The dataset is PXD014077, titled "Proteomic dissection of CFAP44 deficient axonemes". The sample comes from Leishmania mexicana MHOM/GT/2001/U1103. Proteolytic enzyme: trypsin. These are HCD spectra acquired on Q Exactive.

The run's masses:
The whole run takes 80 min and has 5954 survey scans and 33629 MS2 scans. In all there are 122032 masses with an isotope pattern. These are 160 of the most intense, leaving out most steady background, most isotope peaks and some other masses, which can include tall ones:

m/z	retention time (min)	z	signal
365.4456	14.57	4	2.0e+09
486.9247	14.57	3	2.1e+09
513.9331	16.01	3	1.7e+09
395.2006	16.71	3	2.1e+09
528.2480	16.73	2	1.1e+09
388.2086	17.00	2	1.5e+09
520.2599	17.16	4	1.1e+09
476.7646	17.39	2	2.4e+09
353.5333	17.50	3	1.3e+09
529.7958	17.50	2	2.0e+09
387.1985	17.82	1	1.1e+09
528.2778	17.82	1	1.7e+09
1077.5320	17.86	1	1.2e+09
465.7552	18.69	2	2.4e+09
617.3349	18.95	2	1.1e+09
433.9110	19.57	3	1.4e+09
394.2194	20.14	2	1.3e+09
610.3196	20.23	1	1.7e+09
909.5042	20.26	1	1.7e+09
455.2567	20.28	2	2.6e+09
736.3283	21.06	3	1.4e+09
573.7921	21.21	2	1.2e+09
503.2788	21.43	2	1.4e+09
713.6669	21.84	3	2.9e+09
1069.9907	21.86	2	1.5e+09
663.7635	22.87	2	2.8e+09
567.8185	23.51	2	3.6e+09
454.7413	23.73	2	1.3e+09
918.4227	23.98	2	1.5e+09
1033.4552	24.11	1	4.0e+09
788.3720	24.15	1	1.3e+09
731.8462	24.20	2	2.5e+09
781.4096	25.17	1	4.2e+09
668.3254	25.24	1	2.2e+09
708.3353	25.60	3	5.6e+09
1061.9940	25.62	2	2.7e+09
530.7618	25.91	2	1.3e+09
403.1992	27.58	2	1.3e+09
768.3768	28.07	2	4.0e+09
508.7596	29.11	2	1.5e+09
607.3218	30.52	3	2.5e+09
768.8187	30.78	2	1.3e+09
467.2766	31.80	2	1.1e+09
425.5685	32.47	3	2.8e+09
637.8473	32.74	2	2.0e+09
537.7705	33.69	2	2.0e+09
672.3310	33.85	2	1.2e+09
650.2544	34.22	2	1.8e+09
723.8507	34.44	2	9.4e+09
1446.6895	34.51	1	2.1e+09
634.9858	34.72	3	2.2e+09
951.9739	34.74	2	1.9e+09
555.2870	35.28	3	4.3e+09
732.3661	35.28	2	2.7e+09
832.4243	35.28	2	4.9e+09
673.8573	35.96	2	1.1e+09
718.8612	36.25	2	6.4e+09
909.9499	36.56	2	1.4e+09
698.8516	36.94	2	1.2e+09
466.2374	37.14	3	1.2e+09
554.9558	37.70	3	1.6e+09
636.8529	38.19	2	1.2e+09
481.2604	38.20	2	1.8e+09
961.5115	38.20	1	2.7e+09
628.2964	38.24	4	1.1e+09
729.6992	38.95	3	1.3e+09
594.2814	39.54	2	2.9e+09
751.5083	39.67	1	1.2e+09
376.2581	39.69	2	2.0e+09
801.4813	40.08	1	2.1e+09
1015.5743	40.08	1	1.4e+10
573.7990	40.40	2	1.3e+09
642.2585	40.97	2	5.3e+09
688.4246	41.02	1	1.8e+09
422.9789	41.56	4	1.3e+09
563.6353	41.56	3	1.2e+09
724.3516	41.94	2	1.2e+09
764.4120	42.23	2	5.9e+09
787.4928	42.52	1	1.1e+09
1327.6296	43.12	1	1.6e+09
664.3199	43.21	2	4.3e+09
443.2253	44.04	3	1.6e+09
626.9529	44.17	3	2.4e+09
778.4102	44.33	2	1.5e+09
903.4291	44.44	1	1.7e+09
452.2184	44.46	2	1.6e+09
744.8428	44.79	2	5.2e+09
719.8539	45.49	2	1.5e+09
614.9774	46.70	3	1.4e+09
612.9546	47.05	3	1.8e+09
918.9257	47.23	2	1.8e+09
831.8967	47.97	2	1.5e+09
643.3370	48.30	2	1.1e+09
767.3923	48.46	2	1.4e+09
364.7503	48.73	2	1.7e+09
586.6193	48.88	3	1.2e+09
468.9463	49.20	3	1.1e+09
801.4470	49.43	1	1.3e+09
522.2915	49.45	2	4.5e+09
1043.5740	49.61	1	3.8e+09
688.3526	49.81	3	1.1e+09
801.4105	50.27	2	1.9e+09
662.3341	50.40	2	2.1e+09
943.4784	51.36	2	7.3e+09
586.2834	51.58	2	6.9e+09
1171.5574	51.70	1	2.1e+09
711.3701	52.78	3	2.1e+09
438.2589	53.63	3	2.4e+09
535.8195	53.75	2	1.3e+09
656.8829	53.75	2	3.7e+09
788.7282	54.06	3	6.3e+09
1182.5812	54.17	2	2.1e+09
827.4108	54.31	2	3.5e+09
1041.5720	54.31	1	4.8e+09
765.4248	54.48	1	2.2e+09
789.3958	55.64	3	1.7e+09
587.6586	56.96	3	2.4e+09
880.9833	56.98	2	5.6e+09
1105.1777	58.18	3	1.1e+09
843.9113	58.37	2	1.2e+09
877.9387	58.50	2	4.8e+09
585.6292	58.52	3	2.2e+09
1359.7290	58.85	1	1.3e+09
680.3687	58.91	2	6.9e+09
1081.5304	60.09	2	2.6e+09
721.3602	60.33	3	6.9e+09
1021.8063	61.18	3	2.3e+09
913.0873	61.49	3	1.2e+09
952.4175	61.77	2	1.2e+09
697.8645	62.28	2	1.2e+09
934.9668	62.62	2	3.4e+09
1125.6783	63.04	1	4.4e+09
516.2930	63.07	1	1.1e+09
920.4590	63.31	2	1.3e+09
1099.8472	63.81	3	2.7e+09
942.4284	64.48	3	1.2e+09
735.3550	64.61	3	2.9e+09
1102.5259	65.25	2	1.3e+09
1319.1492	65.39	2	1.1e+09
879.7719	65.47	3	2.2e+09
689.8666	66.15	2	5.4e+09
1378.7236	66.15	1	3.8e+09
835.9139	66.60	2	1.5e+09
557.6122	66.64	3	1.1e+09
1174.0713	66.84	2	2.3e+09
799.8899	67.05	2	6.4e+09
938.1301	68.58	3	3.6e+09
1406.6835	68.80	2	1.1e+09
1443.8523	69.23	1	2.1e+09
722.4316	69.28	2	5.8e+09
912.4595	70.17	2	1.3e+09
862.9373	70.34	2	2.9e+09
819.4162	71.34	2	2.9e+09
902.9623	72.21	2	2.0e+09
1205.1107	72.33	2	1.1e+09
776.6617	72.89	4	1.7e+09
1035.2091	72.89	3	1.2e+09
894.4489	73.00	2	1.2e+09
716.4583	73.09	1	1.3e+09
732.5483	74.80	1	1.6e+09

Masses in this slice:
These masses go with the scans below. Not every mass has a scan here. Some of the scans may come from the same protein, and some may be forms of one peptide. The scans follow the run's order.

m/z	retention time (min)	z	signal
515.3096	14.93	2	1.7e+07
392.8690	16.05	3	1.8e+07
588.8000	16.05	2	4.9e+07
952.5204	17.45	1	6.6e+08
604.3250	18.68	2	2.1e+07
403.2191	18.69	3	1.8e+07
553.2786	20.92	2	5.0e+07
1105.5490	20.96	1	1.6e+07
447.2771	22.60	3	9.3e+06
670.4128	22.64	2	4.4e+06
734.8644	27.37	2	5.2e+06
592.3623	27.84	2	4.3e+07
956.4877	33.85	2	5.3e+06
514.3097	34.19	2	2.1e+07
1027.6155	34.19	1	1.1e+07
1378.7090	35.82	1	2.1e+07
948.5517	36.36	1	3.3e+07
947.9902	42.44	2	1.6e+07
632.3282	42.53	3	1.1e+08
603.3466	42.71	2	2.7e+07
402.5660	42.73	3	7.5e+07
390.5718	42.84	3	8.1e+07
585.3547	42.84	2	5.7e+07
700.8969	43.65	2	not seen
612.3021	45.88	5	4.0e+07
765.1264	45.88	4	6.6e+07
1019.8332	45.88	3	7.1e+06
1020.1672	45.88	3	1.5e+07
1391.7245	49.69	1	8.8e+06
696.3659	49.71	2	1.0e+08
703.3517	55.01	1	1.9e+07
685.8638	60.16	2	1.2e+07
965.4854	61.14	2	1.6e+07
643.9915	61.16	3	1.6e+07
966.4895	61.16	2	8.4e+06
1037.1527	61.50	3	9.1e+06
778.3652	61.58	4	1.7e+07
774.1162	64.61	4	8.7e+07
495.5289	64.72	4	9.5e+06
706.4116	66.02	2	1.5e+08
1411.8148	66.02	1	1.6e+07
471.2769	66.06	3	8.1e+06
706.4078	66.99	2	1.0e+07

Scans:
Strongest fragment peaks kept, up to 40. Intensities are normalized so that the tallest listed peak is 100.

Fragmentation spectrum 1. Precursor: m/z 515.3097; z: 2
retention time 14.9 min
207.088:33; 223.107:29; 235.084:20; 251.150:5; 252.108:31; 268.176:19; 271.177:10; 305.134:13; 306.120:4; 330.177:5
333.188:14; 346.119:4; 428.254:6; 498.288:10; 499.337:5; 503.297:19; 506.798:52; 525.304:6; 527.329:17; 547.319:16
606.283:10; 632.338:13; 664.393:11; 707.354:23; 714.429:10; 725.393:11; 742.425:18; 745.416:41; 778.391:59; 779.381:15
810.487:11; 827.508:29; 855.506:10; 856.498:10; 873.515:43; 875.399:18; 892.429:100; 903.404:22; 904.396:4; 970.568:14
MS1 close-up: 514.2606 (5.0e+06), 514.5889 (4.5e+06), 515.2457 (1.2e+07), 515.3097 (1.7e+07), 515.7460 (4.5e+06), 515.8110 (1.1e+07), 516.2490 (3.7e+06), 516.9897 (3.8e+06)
Hits: {"RKLESQLR": "90%"}
Matched peaks:
503.297  y4
632.338  y5
745.416  y6
873.515  y7
527.329  b4
742.425  b6
855.506  b7
428.254  b7(2+)
271.177  y2-NH3
856.498  y7-NH3
268.176  b2-NH3
725.393  b6-NH3
499.337  a4
714.429  a6
827.508  a7
506.798  p-NH3(2+)

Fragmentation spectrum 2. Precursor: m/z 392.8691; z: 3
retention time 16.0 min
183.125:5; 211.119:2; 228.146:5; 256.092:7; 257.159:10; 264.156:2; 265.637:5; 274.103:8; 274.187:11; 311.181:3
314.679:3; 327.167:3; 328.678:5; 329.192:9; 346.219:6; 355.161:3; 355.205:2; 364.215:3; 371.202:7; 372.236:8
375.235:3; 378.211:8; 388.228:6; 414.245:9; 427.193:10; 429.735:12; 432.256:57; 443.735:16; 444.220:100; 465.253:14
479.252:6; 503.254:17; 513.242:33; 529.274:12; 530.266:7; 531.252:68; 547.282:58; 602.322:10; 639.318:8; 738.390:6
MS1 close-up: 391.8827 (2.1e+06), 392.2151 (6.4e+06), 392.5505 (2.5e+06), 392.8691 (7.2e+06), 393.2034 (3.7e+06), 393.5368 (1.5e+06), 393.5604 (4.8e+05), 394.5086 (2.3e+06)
Hits: {"RATDSVDGTVR": "99%"}
Matched peaks:
274.187  y2
375.235  y3
432.256  y4
547.282  y5
228.146  b2
329.192  b3
444.220  b4
531.252  b5
257.159  y2-NH3
414.245  y4-H2O
529.274  y5-H2O
211.119  b2-NH3
311.181  b3-H2O
427.193  b4-NH3
513.242  b5-H2O
503.254  a5
256.092  DGT-H2O internal
274.103  DGT internal

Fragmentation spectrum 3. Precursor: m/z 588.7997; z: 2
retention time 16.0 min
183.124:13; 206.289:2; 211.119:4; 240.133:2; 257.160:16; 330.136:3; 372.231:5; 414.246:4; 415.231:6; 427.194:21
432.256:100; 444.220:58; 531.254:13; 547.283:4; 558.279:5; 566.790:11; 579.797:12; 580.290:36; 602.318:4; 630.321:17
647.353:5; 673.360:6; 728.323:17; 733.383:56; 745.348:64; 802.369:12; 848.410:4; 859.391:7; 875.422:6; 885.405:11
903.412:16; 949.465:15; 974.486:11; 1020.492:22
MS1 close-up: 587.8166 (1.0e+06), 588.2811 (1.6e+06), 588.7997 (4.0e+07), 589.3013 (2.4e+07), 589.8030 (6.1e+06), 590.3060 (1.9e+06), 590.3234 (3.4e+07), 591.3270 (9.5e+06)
Same neutral mass as scan 2, in a different charge state and at about the same time. Recurring here: that scan's b4, b5, y4 and y5.
Hits: {"RATDSVDGTVR": "99%"}
Matched peaks:
432.256  y4
547.283  y5
733.383  y7
848.410  y8
949.465  y9
1020.492  y10
444.220  b4
531.254  b5
630.321  b6
745.348  b7
802.369  b8
903.412  b9
257.160  y2-NH3
414.246  y4-H2O
415.231  y4-NH3
211.119  b2-NH3
427.194  b4-NH3
728.323  b7-NH3
885.405  b9-H2O
875.422  a9
579.797  p-H2O(2+)
580.290  p-NH3(2+)

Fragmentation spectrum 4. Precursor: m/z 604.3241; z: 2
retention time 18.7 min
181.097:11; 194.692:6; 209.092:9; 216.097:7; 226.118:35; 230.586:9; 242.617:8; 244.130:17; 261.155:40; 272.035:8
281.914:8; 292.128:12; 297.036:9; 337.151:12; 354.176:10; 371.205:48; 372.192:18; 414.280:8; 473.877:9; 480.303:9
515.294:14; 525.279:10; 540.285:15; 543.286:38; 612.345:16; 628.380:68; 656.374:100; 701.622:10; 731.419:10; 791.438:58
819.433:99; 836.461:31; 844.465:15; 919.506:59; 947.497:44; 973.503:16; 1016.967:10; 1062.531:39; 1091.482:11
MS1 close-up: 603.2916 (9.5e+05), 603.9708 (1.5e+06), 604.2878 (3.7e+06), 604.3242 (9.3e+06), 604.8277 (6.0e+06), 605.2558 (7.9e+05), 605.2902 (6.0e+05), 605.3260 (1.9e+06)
Hits: {"VDRATIYQNK": "99%"}
Matched peaks:
261.155  y2
371.205  b3
543.286  b5
656.374  b6
819.433  b7
947.497  b8
244.130  y2-NH3
372.192  y3-NH3
354.176  b3-NH3
525.279  b5-H2O
515.294  a5
628.380  a6
791.438  a7
292.128  YQ internal

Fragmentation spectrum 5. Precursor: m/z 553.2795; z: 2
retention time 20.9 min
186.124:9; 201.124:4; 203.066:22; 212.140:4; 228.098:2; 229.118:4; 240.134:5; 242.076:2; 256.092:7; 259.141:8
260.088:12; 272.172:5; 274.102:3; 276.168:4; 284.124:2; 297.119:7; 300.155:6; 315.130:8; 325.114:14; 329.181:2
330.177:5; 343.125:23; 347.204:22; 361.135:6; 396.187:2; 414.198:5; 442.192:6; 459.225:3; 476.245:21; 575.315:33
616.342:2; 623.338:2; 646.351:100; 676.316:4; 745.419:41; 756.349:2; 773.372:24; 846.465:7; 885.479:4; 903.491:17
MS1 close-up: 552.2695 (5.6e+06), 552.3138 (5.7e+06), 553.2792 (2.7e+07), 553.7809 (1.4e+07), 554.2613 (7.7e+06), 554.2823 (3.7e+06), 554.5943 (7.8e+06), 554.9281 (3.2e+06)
Hits: {"SDGTVAVEATR": "99%"}
Matched peaks:
276.168  y2
347.204  y3
476.245  y4
575.315  y5
646.351  y6
745.419  y7
846.465  y8
903.491  y9
203.066  b2
260.088  b3
361.135  b4
259.141  y2-NH3
330.177  y3-NH3
885.479  y9-H2O
242.076  b3-H2O
343.125  b4-H2O
442.192  b5-H2O
201.124  TV internal
229.118  VE internal
256.092  DGT-H2O internal
274.102  DGT internal
300.155  AVE internal
329.181  GTVA internal

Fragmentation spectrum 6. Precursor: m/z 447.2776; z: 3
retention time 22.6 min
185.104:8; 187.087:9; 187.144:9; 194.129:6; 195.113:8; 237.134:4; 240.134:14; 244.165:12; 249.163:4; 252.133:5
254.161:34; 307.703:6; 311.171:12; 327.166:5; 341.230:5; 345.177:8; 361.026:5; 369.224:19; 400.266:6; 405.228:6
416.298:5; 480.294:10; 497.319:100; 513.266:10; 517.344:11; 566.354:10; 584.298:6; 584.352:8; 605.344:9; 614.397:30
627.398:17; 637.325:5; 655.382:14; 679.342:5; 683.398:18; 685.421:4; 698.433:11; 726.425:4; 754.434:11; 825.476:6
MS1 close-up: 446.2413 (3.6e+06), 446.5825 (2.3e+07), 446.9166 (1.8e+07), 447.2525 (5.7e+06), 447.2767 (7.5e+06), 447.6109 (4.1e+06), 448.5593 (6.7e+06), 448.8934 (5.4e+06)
Hits: {"RALVGSAAPTIKR": "99%"}
Matched peaks:
416.298  y3
517.344  y4
614.397  y5
307.703  y5(2+)
341.230  b3
497.319  b5
249.163  b5(2+)
584.352  b6
655.382  b7
726.425  b8
480.294  b5-NH3
698.433  a8
240.134  AAP internal
327.166  SAAP internal

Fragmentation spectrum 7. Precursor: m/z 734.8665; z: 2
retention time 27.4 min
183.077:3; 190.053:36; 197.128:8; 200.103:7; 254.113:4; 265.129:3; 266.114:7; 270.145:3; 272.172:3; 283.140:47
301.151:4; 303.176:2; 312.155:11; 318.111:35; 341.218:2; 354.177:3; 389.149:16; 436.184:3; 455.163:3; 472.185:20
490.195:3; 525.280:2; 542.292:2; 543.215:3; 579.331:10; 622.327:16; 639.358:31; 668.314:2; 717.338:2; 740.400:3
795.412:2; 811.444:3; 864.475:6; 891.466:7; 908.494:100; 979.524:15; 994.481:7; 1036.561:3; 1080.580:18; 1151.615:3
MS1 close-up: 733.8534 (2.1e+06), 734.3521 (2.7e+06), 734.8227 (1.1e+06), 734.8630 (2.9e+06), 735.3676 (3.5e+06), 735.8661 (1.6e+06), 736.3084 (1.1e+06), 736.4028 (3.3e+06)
Hits: {"[Acetyl]-M[Oxidation]QATAPATPPAAGAR": "99%"}
Matched peaks:
303.176  y3
639.358  y7
740.400  y8
811.444  y9
908.494  y10
979.524  y11
1080.580  y12
1151.615  y13
190.053  b1
318.111  b2
389.149  b3
490.195  b4
525.280  y6-NH3
622.327  y7-NH3
891.466  y10-NH3
254.113  b2-CH4SO
472.185  b4-H2O
543.215  b5-H2O
200.103  QA internal
270.145  TAP internal
283.140  QAT-H2O internal
301.151  QAT internal

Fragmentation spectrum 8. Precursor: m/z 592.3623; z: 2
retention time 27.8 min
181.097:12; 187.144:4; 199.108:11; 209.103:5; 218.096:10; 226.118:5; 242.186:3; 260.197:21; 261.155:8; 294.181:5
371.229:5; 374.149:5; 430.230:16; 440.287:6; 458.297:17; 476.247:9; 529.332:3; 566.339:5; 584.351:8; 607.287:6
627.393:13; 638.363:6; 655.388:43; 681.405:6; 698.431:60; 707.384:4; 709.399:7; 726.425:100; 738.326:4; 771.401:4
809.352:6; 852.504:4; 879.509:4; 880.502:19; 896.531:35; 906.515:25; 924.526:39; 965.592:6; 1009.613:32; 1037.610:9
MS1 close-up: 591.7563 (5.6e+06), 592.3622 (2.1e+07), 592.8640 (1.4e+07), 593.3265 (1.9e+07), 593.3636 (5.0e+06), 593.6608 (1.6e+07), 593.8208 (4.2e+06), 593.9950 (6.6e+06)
Against scan 6, the neutral mass is about 156.10 Da lighter. The peaks in common include scan 6's b6, b7 and b8. Shifted by that mass: scan 6's y3 to 260.197 (y2 here), y5 to 458.297 (y4 here).
Hits: {"RALVGSAAPTIK": "90%"}
Matched peaks:
260.197  y2
458.297  y4
529.332  y5
584.351  b6
655.388  b7
726.425  b8
924.526  b10
1037.610  b11
242.186  y2-H2O
440.287  y4-H2O
566.339  b6-H2O
638.363  b7-NH3
709.399  b8-NH3
906.515  b10-H2O
627.393  a7
698.431  a8
896.531  a10
1009.613  a11
181.097  PT-H2O internal
199.108  PT internal

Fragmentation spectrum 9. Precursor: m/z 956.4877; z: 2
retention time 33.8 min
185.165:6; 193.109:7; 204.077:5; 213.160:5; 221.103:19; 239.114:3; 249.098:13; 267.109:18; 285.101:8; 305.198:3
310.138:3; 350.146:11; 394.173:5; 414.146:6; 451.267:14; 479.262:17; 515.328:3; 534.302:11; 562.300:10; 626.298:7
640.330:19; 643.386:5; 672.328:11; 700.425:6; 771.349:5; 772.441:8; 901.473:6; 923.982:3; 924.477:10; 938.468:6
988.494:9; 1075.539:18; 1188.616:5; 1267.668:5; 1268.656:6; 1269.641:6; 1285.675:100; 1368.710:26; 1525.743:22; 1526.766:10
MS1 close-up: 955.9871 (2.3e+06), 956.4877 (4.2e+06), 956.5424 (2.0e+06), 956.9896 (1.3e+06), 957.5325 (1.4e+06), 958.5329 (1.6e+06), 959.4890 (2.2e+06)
Hits: {"LVEHM[Oxidation]PISSEEQLQVR at M+1": "99%"}
Matched peaks:
515.328  y4
643.386  y5
901.473  y7
1075.539  y9
1188.616  y10
1285.675  y11
213.160  b2
479.262  b4
626.298  b5
1267.668  y11-H2O
1268.656  y11-NH3
1368.710  y12-CH4SO
562.300  b5-CH4SO
185.165  a2
451.267  a4
923.982  p-CH4SO(2+)
239.114  EH-CO internal
249.098  EH-H2O internal
267.109  EH internal
285.101  HM[Oxidation] internal
414.146  EHM[Oxidation] internal
924.477  p-CH4SO(2+) M+1

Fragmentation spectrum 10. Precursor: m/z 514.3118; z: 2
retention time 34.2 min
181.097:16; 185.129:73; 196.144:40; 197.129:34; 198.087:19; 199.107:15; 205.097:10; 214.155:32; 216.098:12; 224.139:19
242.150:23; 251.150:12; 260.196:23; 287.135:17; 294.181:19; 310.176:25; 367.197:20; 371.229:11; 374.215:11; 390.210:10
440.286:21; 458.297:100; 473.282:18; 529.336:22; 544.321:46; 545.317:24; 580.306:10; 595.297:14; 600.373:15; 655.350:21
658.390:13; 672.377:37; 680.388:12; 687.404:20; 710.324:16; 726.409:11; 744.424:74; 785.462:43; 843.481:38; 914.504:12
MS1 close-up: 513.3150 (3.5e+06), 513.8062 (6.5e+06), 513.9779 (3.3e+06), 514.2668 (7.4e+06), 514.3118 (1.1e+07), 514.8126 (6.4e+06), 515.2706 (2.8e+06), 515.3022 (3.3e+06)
Compared with scan 8, the neutral mass is about 156.10 Da lighter. Shared peaks include that scan's y2, y4 and y5.
Hits: {"ALVGSAAPTIK": "99%"}
Matched peaks:
260.196  y2
458.297  y4
529.336  y5
600.373  y6
687.404  y7
744.424  y8
185.129  b2
440.286  y4-H2O
726.409  y8-H2O
198.087  GSA-H2O internal
216.098  GSA internal
287.135  GSAA internal

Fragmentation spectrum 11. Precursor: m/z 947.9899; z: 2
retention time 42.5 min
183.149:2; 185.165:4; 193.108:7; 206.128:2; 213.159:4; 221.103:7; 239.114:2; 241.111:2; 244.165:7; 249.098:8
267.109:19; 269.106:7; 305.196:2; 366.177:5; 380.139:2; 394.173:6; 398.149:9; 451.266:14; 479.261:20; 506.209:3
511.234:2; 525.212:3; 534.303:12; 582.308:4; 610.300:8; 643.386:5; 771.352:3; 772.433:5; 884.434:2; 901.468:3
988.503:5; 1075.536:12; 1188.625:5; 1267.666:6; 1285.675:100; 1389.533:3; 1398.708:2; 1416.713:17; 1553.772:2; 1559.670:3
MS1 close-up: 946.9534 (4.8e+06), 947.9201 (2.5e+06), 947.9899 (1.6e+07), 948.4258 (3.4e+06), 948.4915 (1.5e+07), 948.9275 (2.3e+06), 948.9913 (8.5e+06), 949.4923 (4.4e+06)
Hits: {"LVEHMPISSEEQLQVR": "99%"}
Matched peaks:
643.386  y5
772.433  y6
901.468  y7
988.503  y8
1075.536  y9
1188.625  y10
1285.675  y11
1416.713  y12
1553.772  y13
213.159  b2
479.261  b4
610.300  b5
1267.666  y11-H2O
1398.708  y12-H2O
185.165  a2
451.266  a4
582.308  a5
239.114  EH-CO internal
241.111  HM-CO internal
249.098  EH-H2O internal
267.109  EH internal
269.106  HM internal
366.177  VEH internal
380.139  EHM-H2O internal
398.149  EHM internal

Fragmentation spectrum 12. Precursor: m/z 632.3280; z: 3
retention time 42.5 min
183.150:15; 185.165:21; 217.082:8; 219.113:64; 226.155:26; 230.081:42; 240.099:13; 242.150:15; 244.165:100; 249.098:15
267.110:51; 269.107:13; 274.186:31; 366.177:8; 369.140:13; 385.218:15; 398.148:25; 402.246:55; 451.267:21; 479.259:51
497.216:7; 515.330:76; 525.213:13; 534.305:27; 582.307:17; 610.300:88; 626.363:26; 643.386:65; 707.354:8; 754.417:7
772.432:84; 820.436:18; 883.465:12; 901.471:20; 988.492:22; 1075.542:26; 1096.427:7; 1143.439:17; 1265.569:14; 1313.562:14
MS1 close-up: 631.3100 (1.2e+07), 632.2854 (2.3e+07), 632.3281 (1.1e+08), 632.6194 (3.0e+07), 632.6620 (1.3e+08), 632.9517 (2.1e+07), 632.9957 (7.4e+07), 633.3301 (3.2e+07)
The same neutral mass as scan 11, in a different charge state and at about the same time. Shared peaks include scan 11's b4, b5, y5, y6, y7 and y9.
Hits: {"LVEHMPISSEEQLQVR": "99%"}
Matched peaks:
274.186  y2
402.246  y3
515.330  y4
643.386  y5
772.432  y6
901.471  y7
1075.542  y9
479.259  b4
610.300  b5
707.354  b6
820.436  b7
385.218  y3-NH3
626.363  y5-NH3
754.417  y6-H2O
883.465  y7-H2O
185.165  a2
451.267  a4
582.307  a5
217.082  SE internal
242.150  QL internal
249.098  EH-H2O internal
267.110  EH internal
269.107  HM internal
366.177  VEH internal
398.148  EHM internal
497.216  VEHM internal

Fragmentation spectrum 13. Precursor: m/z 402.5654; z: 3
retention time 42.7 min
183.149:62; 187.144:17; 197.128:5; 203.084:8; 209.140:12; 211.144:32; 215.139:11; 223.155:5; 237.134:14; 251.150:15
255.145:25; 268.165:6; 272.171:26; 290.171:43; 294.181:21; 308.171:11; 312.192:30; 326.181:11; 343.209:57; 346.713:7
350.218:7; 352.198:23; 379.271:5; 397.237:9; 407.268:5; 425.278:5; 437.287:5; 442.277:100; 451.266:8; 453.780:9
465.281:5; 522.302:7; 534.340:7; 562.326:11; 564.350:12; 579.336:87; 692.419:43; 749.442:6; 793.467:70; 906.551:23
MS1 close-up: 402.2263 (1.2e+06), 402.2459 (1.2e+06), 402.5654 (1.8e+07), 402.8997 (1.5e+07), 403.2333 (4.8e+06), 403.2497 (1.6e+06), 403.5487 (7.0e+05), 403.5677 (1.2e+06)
Hits: {"AMPLTLHVAPR": "99%"}
Matched peaks:
272.171  y2
343.209  y3
442.277  y4
579.336  y5
290.171  y5(2+)
692.419  y6
346.713  y6(2+)
793.467  y7
397.237  y7(2+)
906.551  y8
453.780  y8(2+)
203.084  b2
255.145  y2-NH3
326.181  y3-NH3
183.149  PL-CO internal
187.144  LT-CO internal
197.128  LT-H2O internal
209.140  HV-CO internal
211.144  PL internal
215.139  LT internal
223.155  LH-CO internal
237.134  HV internal
251.150  LH internal
268.165  VAP internal
294.181  PLT-H2O internal
308.171  HVA internal
312.192  PLT internal
350.218  LHV internal
352.198  TLH internal
425.278  PLTL internal
451.266  TLHV internal
465.281  LTLH internal

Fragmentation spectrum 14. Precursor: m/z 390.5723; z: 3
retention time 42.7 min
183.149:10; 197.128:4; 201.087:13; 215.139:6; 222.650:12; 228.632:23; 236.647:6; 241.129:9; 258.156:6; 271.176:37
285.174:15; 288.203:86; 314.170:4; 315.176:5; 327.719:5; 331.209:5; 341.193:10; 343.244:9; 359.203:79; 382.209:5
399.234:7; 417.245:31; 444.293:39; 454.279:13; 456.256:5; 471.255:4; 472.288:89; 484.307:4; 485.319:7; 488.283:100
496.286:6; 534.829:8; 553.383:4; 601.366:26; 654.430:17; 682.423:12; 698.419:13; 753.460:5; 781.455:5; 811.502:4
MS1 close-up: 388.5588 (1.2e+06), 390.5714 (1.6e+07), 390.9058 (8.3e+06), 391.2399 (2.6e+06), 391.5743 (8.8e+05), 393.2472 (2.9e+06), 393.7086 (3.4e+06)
Hits: {"TTRLPLAELR": "99%"}
Matched peaks:
288.203  y2
417.245  y3
488.283  y4
601.366  y5
698.419  y6
811.502  y7
484.307  y8(2+)
534.829  y9(2+)
359.203  b3
472.288  b4
236.647  b4(2+)
285.174  b5(2+)
682.423  b6
753.460  b7
271.176  y2-NH3
399.234  y3-H2O
471.255  y4-NH3
341.193  b3-H2O
454.279  b4-H2O
331.209  a3
444.293  a4
654.430  a6
201.087  AE internal
258.156  TR internal
314.170  LAE internal

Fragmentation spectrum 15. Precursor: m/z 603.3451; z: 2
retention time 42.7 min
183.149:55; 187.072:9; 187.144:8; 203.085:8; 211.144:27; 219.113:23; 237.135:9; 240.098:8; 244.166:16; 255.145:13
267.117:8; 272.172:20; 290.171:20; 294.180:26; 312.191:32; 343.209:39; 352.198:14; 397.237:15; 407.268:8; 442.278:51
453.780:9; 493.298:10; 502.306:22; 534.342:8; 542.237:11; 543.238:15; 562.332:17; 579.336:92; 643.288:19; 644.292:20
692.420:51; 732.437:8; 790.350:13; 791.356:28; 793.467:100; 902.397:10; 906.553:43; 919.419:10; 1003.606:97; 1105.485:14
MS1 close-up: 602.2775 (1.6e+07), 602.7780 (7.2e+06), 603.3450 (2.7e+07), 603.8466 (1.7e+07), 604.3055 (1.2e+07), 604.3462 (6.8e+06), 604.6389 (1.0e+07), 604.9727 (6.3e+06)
Same neutral mass as scan 13, in a different charge state and at about the same time. Shared peaks include scan 13's y4, y5, y5(2+), y6, y7, y7(2+), y8 and y8(2+).
Hits: {"AMPLTLHVAPR": "99%"}
Matched peaks:
272.172  y2
343.209  y3
442.278  y4
579.336  y5
290.171  y5(2+)
692.420  y6
793.467  y7
397.237  y7(2+)
906.553  y8
453.780  y8(2+)
1003.606  y9
502.306  y9(2+)
203.085  b2
255.145  y2-NH3
493.298  y9-H2O(2+)
183.149  PL-CO internal
211.144  PL internal
237.135  HV internal
294.180  PLT-H2O internal
312.191  PLT internal
352.198  TLH internal
562.332  PLTLH internal

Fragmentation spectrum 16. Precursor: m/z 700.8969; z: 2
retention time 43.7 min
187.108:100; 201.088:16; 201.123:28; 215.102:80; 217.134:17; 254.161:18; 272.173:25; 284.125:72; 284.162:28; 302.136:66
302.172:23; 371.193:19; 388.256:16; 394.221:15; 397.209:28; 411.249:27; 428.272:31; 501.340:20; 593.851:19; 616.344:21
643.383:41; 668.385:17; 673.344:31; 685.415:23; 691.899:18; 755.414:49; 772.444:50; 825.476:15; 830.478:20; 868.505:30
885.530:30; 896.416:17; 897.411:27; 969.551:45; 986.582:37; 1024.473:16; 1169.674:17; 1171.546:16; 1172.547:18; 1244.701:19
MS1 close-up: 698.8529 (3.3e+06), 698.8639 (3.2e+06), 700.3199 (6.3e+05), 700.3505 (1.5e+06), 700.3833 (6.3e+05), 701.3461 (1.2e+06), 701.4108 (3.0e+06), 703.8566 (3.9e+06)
Hits: {"DVSLTLSSAVPRR": "99%"}
Matched peaks:
428.272  y3
685.415  y6
772.444  y7
885.530  y8
986.582  y9
593.851  y11(2+)
643.383  y12(2+)
215.102  b2
302.136  b3
411.249  y3-NH3
668.385  y6-NH3
755.414  y7-NH3
868.505  y8-NH3
969.551  y9-NH3
1169.674  y11-NH3
284.125  b3-H2O
397.209  b4-H2O
187.108  a2
691.899  p-H2O(2+)
201.123  SL internal
254.161  PR internal
284.162  SLT-H2O internal
302.172  SLT internal

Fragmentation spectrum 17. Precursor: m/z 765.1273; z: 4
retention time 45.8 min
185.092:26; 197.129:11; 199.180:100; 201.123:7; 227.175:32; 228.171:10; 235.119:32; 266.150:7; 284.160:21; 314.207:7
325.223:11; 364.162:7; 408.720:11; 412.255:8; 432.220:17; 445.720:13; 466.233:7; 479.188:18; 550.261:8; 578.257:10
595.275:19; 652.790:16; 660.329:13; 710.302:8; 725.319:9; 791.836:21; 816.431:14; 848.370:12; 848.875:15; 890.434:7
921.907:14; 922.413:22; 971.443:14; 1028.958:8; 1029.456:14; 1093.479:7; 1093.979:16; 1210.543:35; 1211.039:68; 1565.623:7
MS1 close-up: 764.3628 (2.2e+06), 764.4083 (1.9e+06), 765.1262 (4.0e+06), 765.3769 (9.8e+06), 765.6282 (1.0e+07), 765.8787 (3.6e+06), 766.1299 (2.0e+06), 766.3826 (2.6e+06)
Hits: {"LISPVKPHEDVFIYDDEEDRVEQER": "99%"}
Matched peaks:
432.220  y3
660.329  y5
816.431  y6
408.720  y6(2+)
466.233  y7(2+)
595.275  y9(2+)
652.790  y10(2+)
710.302  y11(2+)
791.836  y12(2+)
848.370  y13(2+)
921.907  y14(2+)
971.443  y15(2+)
1028.958  y16(2+)
1093.479  y17(2+)
1210.543  y19(2+)
227.175  b2
314.207  b3
1565.623  y12-NH3
199.180  a2
185.092  SP internal
197.129  PV internal
201.123  IS internal
228.171  VK internal
235.119  PH internal
266.150  SPV-H2O internal
284.160  SPV internal
325.223  PVK internal
364.162  PHE internal
412.255  SPVK internal
479.188  PHED internal
578.257  PHEDV internal
848.875  y13(2+) M+1
922.413  y14(2+) M+1
1029.456  y16(2+) M+1
1093.979  y17(2+) M+1
1211.039  y19(2+) M+1

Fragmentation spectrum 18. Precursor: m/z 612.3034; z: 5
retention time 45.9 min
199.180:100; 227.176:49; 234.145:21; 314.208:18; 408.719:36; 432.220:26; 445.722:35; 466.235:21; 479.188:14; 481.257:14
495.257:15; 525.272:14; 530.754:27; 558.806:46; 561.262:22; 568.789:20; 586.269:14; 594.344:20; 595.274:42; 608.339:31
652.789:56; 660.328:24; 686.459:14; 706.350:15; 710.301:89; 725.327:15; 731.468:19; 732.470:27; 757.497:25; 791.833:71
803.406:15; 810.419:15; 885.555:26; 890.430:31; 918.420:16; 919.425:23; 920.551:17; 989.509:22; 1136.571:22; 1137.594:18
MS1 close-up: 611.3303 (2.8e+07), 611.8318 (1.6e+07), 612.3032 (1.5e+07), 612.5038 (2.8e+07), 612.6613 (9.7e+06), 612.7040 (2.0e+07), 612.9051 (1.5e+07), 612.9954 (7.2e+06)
The same neutral mass as scan 17, at another charge and at about the same time. Shared peaks include scan 17's y3, y5, y6(2+), y7(2+), y9(2+), y10(2+), y11(2+) and y12(2+).
Hits: {"LISPVKPHEDVFIYDDEEDRVEQER": "99%"}
Matched peaks:
432.220  y3
561.262  y4
660.328  y5
408.719  y6(2+)
466.235  y7(2+)
530.754  y8(2+)
595.274  y9(2+)
652.789  y10(2+)
710.301  y11(2+)
791.833  y12(2+)
227.176  b2
314.208  b3
558.806  b10(2+)
608.339  b11(2+)
586.269  y9-H2O(2+)
199.180  a2
479.188  PHED internal
725.327  PHEDVF internal

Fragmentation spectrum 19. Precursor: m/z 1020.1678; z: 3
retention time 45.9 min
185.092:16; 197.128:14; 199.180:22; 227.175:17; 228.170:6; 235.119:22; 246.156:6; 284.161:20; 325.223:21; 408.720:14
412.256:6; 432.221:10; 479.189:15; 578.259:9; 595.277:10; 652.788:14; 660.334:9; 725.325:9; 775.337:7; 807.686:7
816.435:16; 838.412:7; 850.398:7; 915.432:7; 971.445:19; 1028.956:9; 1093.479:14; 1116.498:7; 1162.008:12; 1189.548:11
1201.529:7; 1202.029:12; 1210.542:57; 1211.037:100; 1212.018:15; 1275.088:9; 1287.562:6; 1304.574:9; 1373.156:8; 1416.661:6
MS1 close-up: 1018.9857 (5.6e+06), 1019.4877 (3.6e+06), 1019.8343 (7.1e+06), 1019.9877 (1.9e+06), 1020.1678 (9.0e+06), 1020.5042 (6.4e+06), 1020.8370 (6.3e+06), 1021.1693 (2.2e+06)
Hits: {"LISPVKPHEDVFIYDDEEDRVEQER at M+1": "90%"}
Matched peaks:
432.221  y3
660.334  y5
816.435  y6
408.720  y6(2+)
1189.548  y9
595.277  y9(2+)
1304.574  y10
652.788  y10(2+)
971.445  y15(2+)
1028.956  y16(2+)
1093.479  y17(2+)
1162.008  y18(2+)
1210.542  y19(2+)
915.432  y22(3+)
227.175  b2
1287.562  y10-NH3
1201.529  y19-H2O(2+)
1202.029  y19-NH3(2+)
199.180  a2
185.092  SP internal
197.128  PV internal
228.170  VK internal
235.119  PH internal
284.161  SPV internal
325.223  PVK internal
412.256  SPVK internal
479.189  PHED internal
578.259  PHEDV internal
725.325  PHEDVF internal
1211.037  y19(2+) M+1

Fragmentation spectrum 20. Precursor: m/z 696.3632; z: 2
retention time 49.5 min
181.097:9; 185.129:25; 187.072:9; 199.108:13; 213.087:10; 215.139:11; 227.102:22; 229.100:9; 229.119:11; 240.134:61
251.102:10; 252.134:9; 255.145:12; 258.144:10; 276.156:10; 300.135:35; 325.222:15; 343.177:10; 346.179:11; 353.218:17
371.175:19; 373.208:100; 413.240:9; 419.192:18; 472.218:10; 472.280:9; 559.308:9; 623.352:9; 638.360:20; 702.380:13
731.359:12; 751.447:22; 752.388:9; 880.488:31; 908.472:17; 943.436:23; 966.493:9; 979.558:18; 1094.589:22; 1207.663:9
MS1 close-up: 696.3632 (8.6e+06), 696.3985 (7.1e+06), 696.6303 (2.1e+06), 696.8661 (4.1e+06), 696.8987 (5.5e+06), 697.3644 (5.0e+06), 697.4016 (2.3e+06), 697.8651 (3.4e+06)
Hits: {"MPAAISYVSVPEK": "99%"}
Matched peaks:
276.156  y2
373.208  y3
472.280  y4
559.308  y5
908.472  y8
229.100  b2
300.135  b3
371.175  b4
258.144  y2-H2O
343.177  a4
240.134  PAA internal
353.218  PAAI internal

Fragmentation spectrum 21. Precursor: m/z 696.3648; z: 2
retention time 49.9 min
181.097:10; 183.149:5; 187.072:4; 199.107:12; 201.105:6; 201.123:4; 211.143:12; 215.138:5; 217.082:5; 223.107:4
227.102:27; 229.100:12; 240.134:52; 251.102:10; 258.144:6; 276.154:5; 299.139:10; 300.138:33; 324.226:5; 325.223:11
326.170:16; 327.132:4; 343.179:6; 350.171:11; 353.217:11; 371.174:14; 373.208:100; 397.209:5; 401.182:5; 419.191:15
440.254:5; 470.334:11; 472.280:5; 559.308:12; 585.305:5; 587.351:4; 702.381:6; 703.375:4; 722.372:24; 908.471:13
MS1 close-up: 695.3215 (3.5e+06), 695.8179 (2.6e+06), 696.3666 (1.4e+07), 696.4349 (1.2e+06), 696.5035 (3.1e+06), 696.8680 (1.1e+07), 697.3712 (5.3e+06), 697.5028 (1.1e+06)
Same precursor as scan 20 and at about the same time. Recurring here: that scan's b2, b3, b4, y2, y3, y4, y5 and y8.
Hits: {"MPAAISYVSVPEK": "98%"}
Matched peaks:
276.154  y2
373.208  y3
472.280  y4
559.308  y5
908.471  y8
229.100  b2
300.138  b3
371.174  b4
258.144  y2-H2O
201.105  a2
343.179  a4
240.134  PAA internal
326.170  VPE internal
350.171  SYV internal
353.217  PAAI internal
440.254  PAAIS internal

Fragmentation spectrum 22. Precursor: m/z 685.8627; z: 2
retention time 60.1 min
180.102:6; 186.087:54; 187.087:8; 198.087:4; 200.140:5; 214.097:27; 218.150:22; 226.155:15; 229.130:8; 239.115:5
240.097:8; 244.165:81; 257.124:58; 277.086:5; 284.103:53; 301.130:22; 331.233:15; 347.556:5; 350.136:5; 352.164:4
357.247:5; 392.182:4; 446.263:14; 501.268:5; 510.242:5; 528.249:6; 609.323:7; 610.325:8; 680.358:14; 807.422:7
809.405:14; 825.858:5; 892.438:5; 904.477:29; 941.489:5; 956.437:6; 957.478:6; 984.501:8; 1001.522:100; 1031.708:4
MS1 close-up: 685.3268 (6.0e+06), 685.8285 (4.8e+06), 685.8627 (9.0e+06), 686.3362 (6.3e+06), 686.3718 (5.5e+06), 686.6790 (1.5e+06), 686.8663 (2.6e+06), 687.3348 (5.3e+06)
Hits: {"NAALPPTMTIWR": "90%"}
Matched peaks:
807.422  y6
904.477  y7
1001.522  y8
501.268  y8(2+)
186.087  b2
257.124  b3
984.501  y8-NH3
239.115  b3-H2O
240.097  b3-NH3
229.130  a3
528.249  PPTMT internal
Probable co-eluting peptide: WNLM[Oxidation]EAYDLAK [z=2] - y2 218.150, b2 301.130, y3 331.233, y4 446.263, y5 609.323, y7 809.405, y8 956.437

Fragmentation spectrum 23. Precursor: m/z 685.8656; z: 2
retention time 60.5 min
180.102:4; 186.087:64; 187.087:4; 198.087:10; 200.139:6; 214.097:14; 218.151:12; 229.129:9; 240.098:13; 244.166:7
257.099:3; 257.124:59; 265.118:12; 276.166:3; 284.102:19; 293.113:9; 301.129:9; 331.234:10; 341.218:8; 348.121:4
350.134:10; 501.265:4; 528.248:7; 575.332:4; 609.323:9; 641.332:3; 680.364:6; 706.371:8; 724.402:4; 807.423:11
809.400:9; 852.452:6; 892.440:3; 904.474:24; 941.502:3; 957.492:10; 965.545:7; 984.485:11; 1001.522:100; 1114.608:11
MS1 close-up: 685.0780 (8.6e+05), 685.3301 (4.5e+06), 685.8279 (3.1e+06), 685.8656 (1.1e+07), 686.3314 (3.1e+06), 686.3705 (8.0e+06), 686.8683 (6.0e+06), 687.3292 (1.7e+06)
The same precursor as scan 22 and at about the same time. Shared peaks include scan 22's b2, b3, y6, y7, y8 and y8(2+).
Hits: {"NAALPPTMTIWR": "99%"}
Matched peaks:
575.332  y4
706.371  y5
807.423  y6
904.474  y7
1001.522  y8
501.265  y8(2+)
1114.608  y9
186.087  b2
257.124  b3
240.098  b3-NH3
229.129  a3
528.248  PPTMT internal
641.332  PPTMTI internal
Probable co-eluting peptide: WNLM[Oxidation]EAYDLAK [z=2] - y2 218.151, b2 301.129, y3 331.234, y5 609.323, y6 680.364, y7 809.400

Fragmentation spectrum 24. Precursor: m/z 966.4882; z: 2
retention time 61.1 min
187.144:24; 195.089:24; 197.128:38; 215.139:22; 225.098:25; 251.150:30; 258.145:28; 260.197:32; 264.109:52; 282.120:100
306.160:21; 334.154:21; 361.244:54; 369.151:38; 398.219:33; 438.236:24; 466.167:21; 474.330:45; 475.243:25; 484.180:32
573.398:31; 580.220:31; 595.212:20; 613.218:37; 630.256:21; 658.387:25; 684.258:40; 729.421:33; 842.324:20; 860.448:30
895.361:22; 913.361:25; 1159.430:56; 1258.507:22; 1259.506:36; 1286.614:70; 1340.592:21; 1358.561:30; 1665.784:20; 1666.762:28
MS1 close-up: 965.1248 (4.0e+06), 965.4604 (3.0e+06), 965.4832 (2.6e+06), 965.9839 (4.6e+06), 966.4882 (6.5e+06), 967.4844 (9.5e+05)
Hits: {"SGHSDEAGTAMDVVVLTLK at M+2": "99%"}
Matched peaks:
260.197  y2
361.244  y3
474.330  y4
573.398  y5
282.120  b3
369.151  b4
484.180  b5
613.218  b6
684.258  b7
842.324  b9
913.361  b10
1159.430  b12
580.220  b12(2+)
1258.507  b13
264.109  b3-H2O
466.167  b5-H2O
595.212  b6-H2O
895.361  b10-H2O
187.144  LT-CO internal
195.089  GH internal
197.128  LT-H2O internal
215.139  LT internal
225.098  HS internal
1259.506  b13 M+1

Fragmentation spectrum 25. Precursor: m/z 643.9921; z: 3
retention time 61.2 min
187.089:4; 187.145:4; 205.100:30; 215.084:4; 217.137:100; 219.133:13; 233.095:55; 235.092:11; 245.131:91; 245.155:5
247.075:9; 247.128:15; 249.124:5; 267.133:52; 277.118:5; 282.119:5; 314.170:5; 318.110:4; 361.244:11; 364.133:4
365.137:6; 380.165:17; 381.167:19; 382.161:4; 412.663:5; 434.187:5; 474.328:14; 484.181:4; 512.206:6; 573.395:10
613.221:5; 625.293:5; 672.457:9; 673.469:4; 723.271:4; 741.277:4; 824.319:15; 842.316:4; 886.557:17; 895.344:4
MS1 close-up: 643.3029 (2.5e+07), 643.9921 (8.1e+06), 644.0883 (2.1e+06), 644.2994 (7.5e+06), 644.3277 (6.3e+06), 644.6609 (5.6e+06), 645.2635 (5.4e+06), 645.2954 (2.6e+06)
Hits: {"SGHSDEAGTAMDVVVLTLK": "99%"}
Matched peaks:
361.244  y3
474.328  y4
573.395  y5
672.457  y6
886.557  y8
282.119  b3
484.181  b5
613.221  b6
741.277  b8
842.316  b9
723.271  b8-H2O
824.319  b9-H2O
412.663  b9-H2O(2+)
895.344  b10-H2O

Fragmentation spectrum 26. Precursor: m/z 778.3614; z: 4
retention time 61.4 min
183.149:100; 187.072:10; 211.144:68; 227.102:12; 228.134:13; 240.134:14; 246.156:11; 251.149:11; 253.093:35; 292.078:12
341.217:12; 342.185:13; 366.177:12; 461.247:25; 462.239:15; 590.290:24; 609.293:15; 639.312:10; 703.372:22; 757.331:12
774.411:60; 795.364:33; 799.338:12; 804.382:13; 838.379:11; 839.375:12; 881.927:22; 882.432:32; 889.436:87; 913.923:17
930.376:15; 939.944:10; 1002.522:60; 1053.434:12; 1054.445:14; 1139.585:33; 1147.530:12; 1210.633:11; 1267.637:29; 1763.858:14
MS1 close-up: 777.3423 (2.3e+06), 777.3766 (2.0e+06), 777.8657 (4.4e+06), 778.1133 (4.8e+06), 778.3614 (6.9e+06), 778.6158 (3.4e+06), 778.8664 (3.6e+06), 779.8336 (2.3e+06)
Hits: {"AAPLMC[Carbamidomethyl]TATLHDPEM[Oxidation]WGAHLDALENATR at M+2": "80%", "AAPLM[Oxidation]C[Carbamidomethyl]TATLHDPEMWGAHLDALENATR at M+2": "5%"}
Localization is not certain.
Matched peaks under the best match:
461.247  y4
590.290  y5
703.372  y6
774.411  y7
889.436  y8
1002.522  y9
1139.585  y10
1267.637  y12
913.923  y16(2+)
240.134  b3
881.927  y16-CH4SO(2+)
342.185  PLM internal
366.177  LHD internal
882.432  y16-CH4SO(2+) M+1

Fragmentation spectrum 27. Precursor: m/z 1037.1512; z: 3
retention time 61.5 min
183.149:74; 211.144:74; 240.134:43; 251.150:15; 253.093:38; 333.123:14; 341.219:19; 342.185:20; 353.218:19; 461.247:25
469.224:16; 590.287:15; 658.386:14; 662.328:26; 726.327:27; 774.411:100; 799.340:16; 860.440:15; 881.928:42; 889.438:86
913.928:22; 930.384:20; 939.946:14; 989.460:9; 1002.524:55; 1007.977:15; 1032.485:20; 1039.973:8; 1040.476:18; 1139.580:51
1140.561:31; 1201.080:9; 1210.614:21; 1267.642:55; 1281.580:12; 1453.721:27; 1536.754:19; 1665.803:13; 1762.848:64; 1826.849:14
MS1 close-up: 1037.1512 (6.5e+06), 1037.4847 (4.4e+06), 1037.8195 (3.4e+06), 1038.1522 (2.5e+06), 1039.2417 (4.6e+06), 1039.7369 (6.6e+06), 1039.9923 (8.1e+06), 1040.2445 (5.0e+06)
Hits: {"AAPLMC[Carbamidomethyl]TATLHDPEM[Oxidation]WGAHLDALENATR at M+1": "90%"}
Matched peaks:
461.247  y4
590.287  y5
774.411  y7
889.438  y8
1002.524  y9
1139.580  y10
1210.614  y11
1267.642  y12
1453.721  y13
1826.849  y16
913.928  y16(2+)
1039.973  y18(2+)
989.460  y26(3+)
240.134  b3
353.218  b4
1536.754  y14-CH4SO
1665.803  y15-CH4SO
1762.848  y16-CH4SO
881.928  y16-CH4SO(2+)
1007.977  y18-CH4SO(2+)
183.149  PL-CO internal
211.144  PL internal
251.150  LH internal
253.093  HD internal
333.123  C[Carbamidomethyl]TA internal
342.185  PLM internal
1040.476  y18(2+) M+1

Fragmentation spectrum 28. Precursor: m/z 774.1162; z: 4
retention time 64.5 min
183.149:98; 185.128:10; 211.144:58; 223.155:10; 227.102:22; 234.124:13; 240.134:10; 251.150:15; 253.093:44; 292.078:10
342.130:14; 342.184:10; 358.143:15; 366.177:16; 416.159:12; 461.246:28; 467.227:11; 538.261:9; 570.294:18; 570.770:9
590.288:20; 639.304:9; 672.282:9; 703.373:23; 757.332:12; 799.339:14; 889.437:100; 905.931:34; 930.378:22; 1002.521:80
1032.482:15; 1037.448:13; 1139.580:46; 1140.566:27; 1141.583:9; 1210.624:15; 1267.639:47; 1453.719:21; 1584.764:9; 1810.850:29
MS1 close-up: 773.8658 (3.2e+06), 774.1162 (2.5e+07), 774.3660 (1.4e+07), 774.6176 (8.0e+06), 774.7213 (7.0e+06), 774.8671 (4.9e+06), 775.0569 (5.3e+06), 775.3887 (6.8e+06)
Hits: {"AAPLMC[Carbamidomethyl]TATLHDPEMWGAHLDALENATR at M+1": "90%"}
Matched peaks:
461.246  y4
590.288  y5
703.373  y6
889.437  y8
1002.521  y9
1139.580  y10
570.294  y10(2+)
1210.624  y11
1267.639  y12
1453.719  y13
1584.764  y14
1810.850  y16
905.931  y16(2+)
240.134  b3
183.149  PL-CO internal
185.128  AL internal
211.144  PL internal
223.155  LH-CO internal
227.102  PE internal
251.150  LH internal
253.093  HD internal
292.078  MC[Carbamidomethyl] internal
342.130  DPE internal
342.184  PLM internal
358.143  PEM internal
366.177  LHD internal
467.227  TLHD internal
672.282  PEMWGA internal

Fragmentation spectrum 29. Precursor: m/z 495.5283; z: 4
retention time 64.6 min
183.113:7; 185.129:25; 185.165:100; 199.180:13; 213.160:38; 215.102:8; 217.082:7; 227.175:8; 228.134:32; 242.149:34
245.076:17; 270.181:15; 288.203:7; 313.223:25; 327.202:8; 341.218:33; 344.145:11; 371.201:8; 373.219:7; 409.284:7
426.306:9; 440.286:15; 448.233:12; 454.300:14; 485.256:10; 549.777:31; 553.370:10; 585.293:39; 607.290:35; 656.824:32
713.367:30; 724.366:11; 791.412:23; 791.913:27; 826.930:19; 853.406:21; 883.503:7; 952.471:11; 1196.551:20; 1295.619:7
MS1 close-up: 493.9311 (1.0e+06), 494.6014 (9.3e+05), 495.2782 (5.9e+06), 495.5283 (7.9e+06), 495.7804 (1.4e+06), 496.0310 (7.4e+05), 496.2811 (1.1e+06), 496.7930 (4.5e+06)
Hits: {"VILAGVLVDEVERHC[Carbamidomethyl]LR at M+1": "99%"}
Matched peaks:
288.203  y2
448.233  y3
585.293  y4
371.201  y5(2+)
485.256  y7(2+)
549.777  y8(2+)
607.290  y9(2+)
656.824  y10(2+)
713.367  y11(2+)
791.412  y13(2+)
826.930  y14(2+)
213.160  b2
454.300  b5
553.370  b6
724.366  y5-NH3
853.406  y6-NH3
952.471  y7-NH3
1196.551  y9-NH3
1295.619  y10-NH3
185.165  a2
426.306  a5
185.129  LA internal
199.180  IL-CO internal
215.102  VD internal
217.082  DE-CO internal
227.175  IL internal
228.134  AGV internal
242.149  LAG internal
245.076  DE internal
270.181  GVL internal
341.218  LAGV internal
344.145  VDE internal
791.913  y13(2+) M+1

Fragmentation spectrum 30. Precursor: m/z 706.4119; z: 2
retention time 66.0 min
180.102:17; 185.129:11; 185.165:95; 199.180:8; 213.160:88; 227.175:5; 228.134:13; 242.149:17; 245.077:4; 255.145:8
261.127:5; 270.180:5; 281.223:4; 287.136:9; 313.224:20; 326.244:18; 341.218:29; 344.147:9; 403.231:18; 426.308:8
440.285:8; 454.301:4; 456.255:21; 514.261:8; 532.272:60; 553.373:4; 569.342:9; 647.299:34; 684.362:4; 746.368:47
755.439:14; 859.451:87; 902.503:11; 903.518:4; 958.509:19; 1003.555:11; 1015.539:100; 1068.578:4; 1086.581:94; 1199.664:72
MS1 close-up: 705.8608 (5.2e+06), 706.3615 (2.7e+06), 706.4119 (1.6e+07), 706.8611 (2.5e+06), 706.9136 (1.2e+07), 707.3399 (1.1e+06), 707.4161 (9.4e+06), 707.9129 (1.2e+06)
Hits: {"VILAGVLVDEVER": "99%"}
Matched peaks:
403.231  y3
532.272  y4
647.299  y5
746.368  y6
859.451  y7
1015.539  y9
1086.581  y10
1199.664  y11
213.160  b2
326.244  b3
454.301  b5
553.373  b6
287.136  y2-NH3
514.261  y4-H2O
1068.578  y10-H2O
185.165  a2
426.308  a5
185.129  LA internal
199.180  IL-CO internal
227.175  IL internal
228.134  AGV internal
242.149  LAG internal
245.077  DE internal
270.180  GVL internal
341.218  LAGV internal
344.147  VDE internal
Probable co-eluting peptide: IM[Oxidation]M[Oxidation]TFSVIPSPR [z=2] - b2 261.127, y4 456.255, y5 569.342, y7 755.439, y8 902.503, y9 1003.555

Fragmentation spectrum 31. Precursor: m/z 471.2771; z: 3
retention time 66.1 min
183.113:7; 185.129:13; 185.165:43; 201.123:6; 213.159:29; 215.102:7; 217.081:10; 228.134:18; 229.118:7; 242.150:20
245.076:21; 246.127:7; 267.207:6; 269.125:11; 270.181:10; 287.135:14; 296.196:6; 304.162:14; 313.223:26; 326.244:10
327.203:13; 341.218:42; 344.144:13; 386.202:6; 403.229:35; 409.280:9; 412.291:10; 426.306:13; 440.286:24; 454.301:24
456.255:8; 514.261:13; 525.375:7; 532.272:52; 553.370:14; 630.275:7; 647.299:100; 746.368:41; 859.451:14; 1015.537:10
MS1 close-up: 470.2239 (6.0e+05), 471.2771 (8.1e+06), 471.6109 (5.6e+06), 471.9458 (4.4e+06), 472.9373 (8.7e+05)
Same neutral mass as scan 30, in a different charge state and at about the same time. Shared peaks include scan 30's b5, b6, y3, y4, y5, y6, y7 and y9.
Hits: {"VILAGVLVDEVER": "99%"}
Matched peaks:
304.162  y2
403.229  y3
532.272  y4
647.299  y5
746.368  y6
859.451  y7
1015.537  y9
213.159  b2
326.244  b3
454.301  b5
553.370  b6
287.135  y2-NH3
386.202  y3-NH3
514.261  y4-H2O
630.275  y5-NH3
185.165  a2
426.306  a5
525.375  a6
185.129  LA internal
201.123  EV-CO internal
215.102  VD internal
217.081  DE-CO internal
228.134  AGV internal
229.118  EV internal
242.150  LAG internal
245.076  DE internal
270.181  GVL internal
341.218  LAGV internal
344.144  VDE internal

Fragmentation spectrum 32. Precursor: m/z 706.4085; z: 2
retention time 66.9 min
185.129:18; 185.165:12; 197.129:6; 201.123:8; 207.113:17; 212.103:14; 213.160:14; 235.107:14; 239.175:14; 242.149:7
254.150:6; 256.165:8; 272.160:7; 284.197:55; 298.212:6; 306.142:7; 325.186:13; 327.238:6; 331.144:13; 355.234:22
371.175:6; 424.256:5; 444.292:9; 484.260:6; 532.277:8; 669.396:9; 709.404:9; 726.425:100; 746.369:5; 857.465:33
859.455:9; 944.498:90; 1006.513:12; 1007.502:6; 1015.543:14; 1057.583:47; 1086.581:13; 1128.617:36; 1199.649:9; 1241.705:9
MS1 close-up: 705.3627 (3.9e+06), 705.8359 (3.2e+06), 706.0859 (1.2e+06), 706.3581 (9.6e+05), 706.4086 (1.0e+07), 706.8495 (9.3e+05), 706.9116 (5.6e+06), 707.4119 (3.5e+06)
Same precursor as scan 30. Shared peaks include that scan's b2, y4, y6, y7, y9 and y10.
Hits: {"VILAGVLVDEVER": "90%"}
Matched peaks:
532.277  y4
746.369  y6
859.455  y7
1015.543  y9
1086.581  y10
213.160  b2
185.165  a2

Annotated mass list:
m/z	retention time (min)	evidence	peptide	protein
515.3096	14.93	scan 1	RKLESQLR	DUF4139 domain-containing protein (E9ALL3)
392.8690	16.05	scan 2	RATDSVDGTVR	DUF4139 domain-containing protein (E9ALL3)
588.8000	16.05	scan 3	RATDSVDGTVR	DUF4139 domain-containing protein (E9ALL3)
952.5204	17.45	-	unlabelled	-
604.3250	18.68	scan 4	VDRATIYQNK	DUF4139 domain-containing protein (E9ALL3)
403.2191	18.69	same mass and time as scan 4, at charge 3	VDRATIYQNK	DUF4139 domain-containing protein (E9ALL3)
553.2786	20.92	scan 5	SDGTVAVEATR	DUF4139 domain-containing protein (E9ALL3)
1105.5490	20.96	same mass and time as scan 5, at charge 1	SDGTVAVEATR	DUF4139 domain-containing protein (E9ALL3)
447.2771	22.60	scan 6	RALVGSAAPTIKR	DUF4139 domain-containing protein (E9ALL3)
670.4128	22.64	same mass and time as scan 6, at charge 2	RALVGSAAPTIKR	DUF4139 domain-containing protein (E9ALL3)
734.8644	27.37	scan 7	[Acetyl]-M[Oxidation]QATAPATPPAAGAR	DUF4139 domain-containing protein (E9ALL3)
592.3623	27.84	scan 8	RALVGSAAPTIK	DUF4139 domain-containing protein (E9ALL3)
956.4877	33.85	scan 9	LVEHM[Oxidation]PISSEEQLQVR at M+1	DUF4139 domain-containing protein (E9ALL3)
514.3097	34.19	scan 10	ALVGSAAPTIK	DUF4139 domain-containing protein (E9ALL3)
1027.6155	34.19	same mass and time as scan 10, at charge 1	ALVGSAAPTIK	DUF4139 domain-containing protein (E9ALL3)
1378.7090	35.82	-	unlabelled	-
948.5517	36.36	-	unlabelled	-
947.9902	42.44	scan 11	LVEHMPISSEEQLQVR	DUF4139 domain-containing protein (E9ALL3)
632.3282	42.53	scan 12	LVEHMPISSEEQLQVR	DUF4139 domain-containing protein (E9ALL3)
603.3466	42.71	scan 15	AMPLTLHVAPR	DUF4139 domain-containing protein (E9ALL3)
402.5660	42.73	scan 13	AMPLTLHVAPR	DUF4139 domain-containing protein (E9ALL3)
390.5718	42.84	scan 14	TTRLPLAELR	DUF4139 domain-containing protein (E9ALL3)
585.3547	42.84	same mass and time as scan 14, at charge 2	TTRLPLAELR	DUF4139 domain-containing protein (E9ALL3)
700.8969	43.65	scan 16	DVSLTLSSAVPRR	DUF4139 domain-containing protein (E9ALL3)
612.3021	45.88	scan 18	LISPVKPHEDVFIYDDEEDRVEQER	DUF4139 domain-containing protein (E9ALL3)
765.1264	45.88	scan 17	LISPVKPHEDVFIYDDEEDRVEQER	DUF4139 domain-containing protein (E9ALL3)
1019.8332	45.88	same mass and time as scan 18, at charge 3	LISPVKPHEDVFIYDDEEDRVEQER	DUF4139 domain-containing protein (E9ALL3)
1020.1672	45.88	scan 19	LISPVKPHEDVFIYDDEEDRVEQER at M+1	DUF4139 domain-containing protein (E9ALL3)
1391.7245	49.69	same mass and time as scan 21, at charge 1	MPAAISYVSVPEK	DUF4139 domain-containing protein (E9ALL3)
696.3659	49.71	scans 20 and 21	MPAAISYVSVPEK	DUF4139 domain-containing protein (E9ALL3)
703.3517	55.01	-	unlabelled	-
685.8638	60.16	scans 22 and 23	NAALPPTMTIWR	DUF4139 domain-containing protein (E9ALL3)
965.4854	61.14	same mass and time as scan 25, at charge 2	SGHSDEAGTAMDVVVLTLK	DUF4139 domain-containing protein (E9ALL3)
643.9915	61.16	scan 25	SGHSDEAGTAMDVVVLTLK	DUF4139 domain-containing protein (E9ALL3)
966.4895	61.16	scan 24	SGHSDEAGTAMDVVVLTLK at M+2	DUF4139 domain-containing protein (E9ALL3)
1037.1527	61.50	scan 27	AAPLMC[Carbamidomethyl]TATLHDPEM[Oxidation]WGAHLDALENATR at M+1	DUF4139 domain-containing protein (E9ALL3)
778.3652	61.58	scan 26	AAPLMC[Carbamidomethyl]TATLHDPEM[Oxidation]WGAHLDALENATR at M+2 (site uncertain)	DUF4139 domain-containing protein (E9ALL3)
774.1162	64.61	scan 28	AAPLMC[Carbamidomethyl]TATLHDPEMWGAHLDALENATR at M+1	DUF4139 domain-containing protein (E9ALL3)
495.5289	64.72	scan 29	VILAGVLVDEVERHC[Carbamidomethyl]LR at M+1	DUF4139 domain-containing protein (E9ALL3)
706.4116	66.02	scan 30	VILAGVLVDEVER	DUF4139 domain-containing protein (E9ALL3)
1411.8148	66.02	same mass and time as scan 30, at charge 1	VILAGVLVDEVER	DUF4139 domain-containing protein (E9ALL3)
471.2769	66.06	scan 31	VILAGVLVDEVER	DUF4139 domain-containing protein (E9ALL3)
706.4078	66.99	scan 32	VILAGVLVDEVER	DUF4139 domain-containing protein (E9ALL3)

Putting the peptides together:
- Scans 1, 2, 3, 4, 5, 6, 7, 8, 9, 10, 11, 12, 13, 14, 15, 16, 17, 18, 19, 20, 21, 22, 23, 24, 25, 26, 27, 28, 29, 30, 31 and 32: 19 peptides of DUF4139 domain-containing protein (LMXM_08_29_2100, E9ALL3). These scans cover residues 1-36, 87-114, 141-148, 184-211, 249-267, 324-348, 384-396, 426-448, 544-554 and 557-597 of its 640 residues.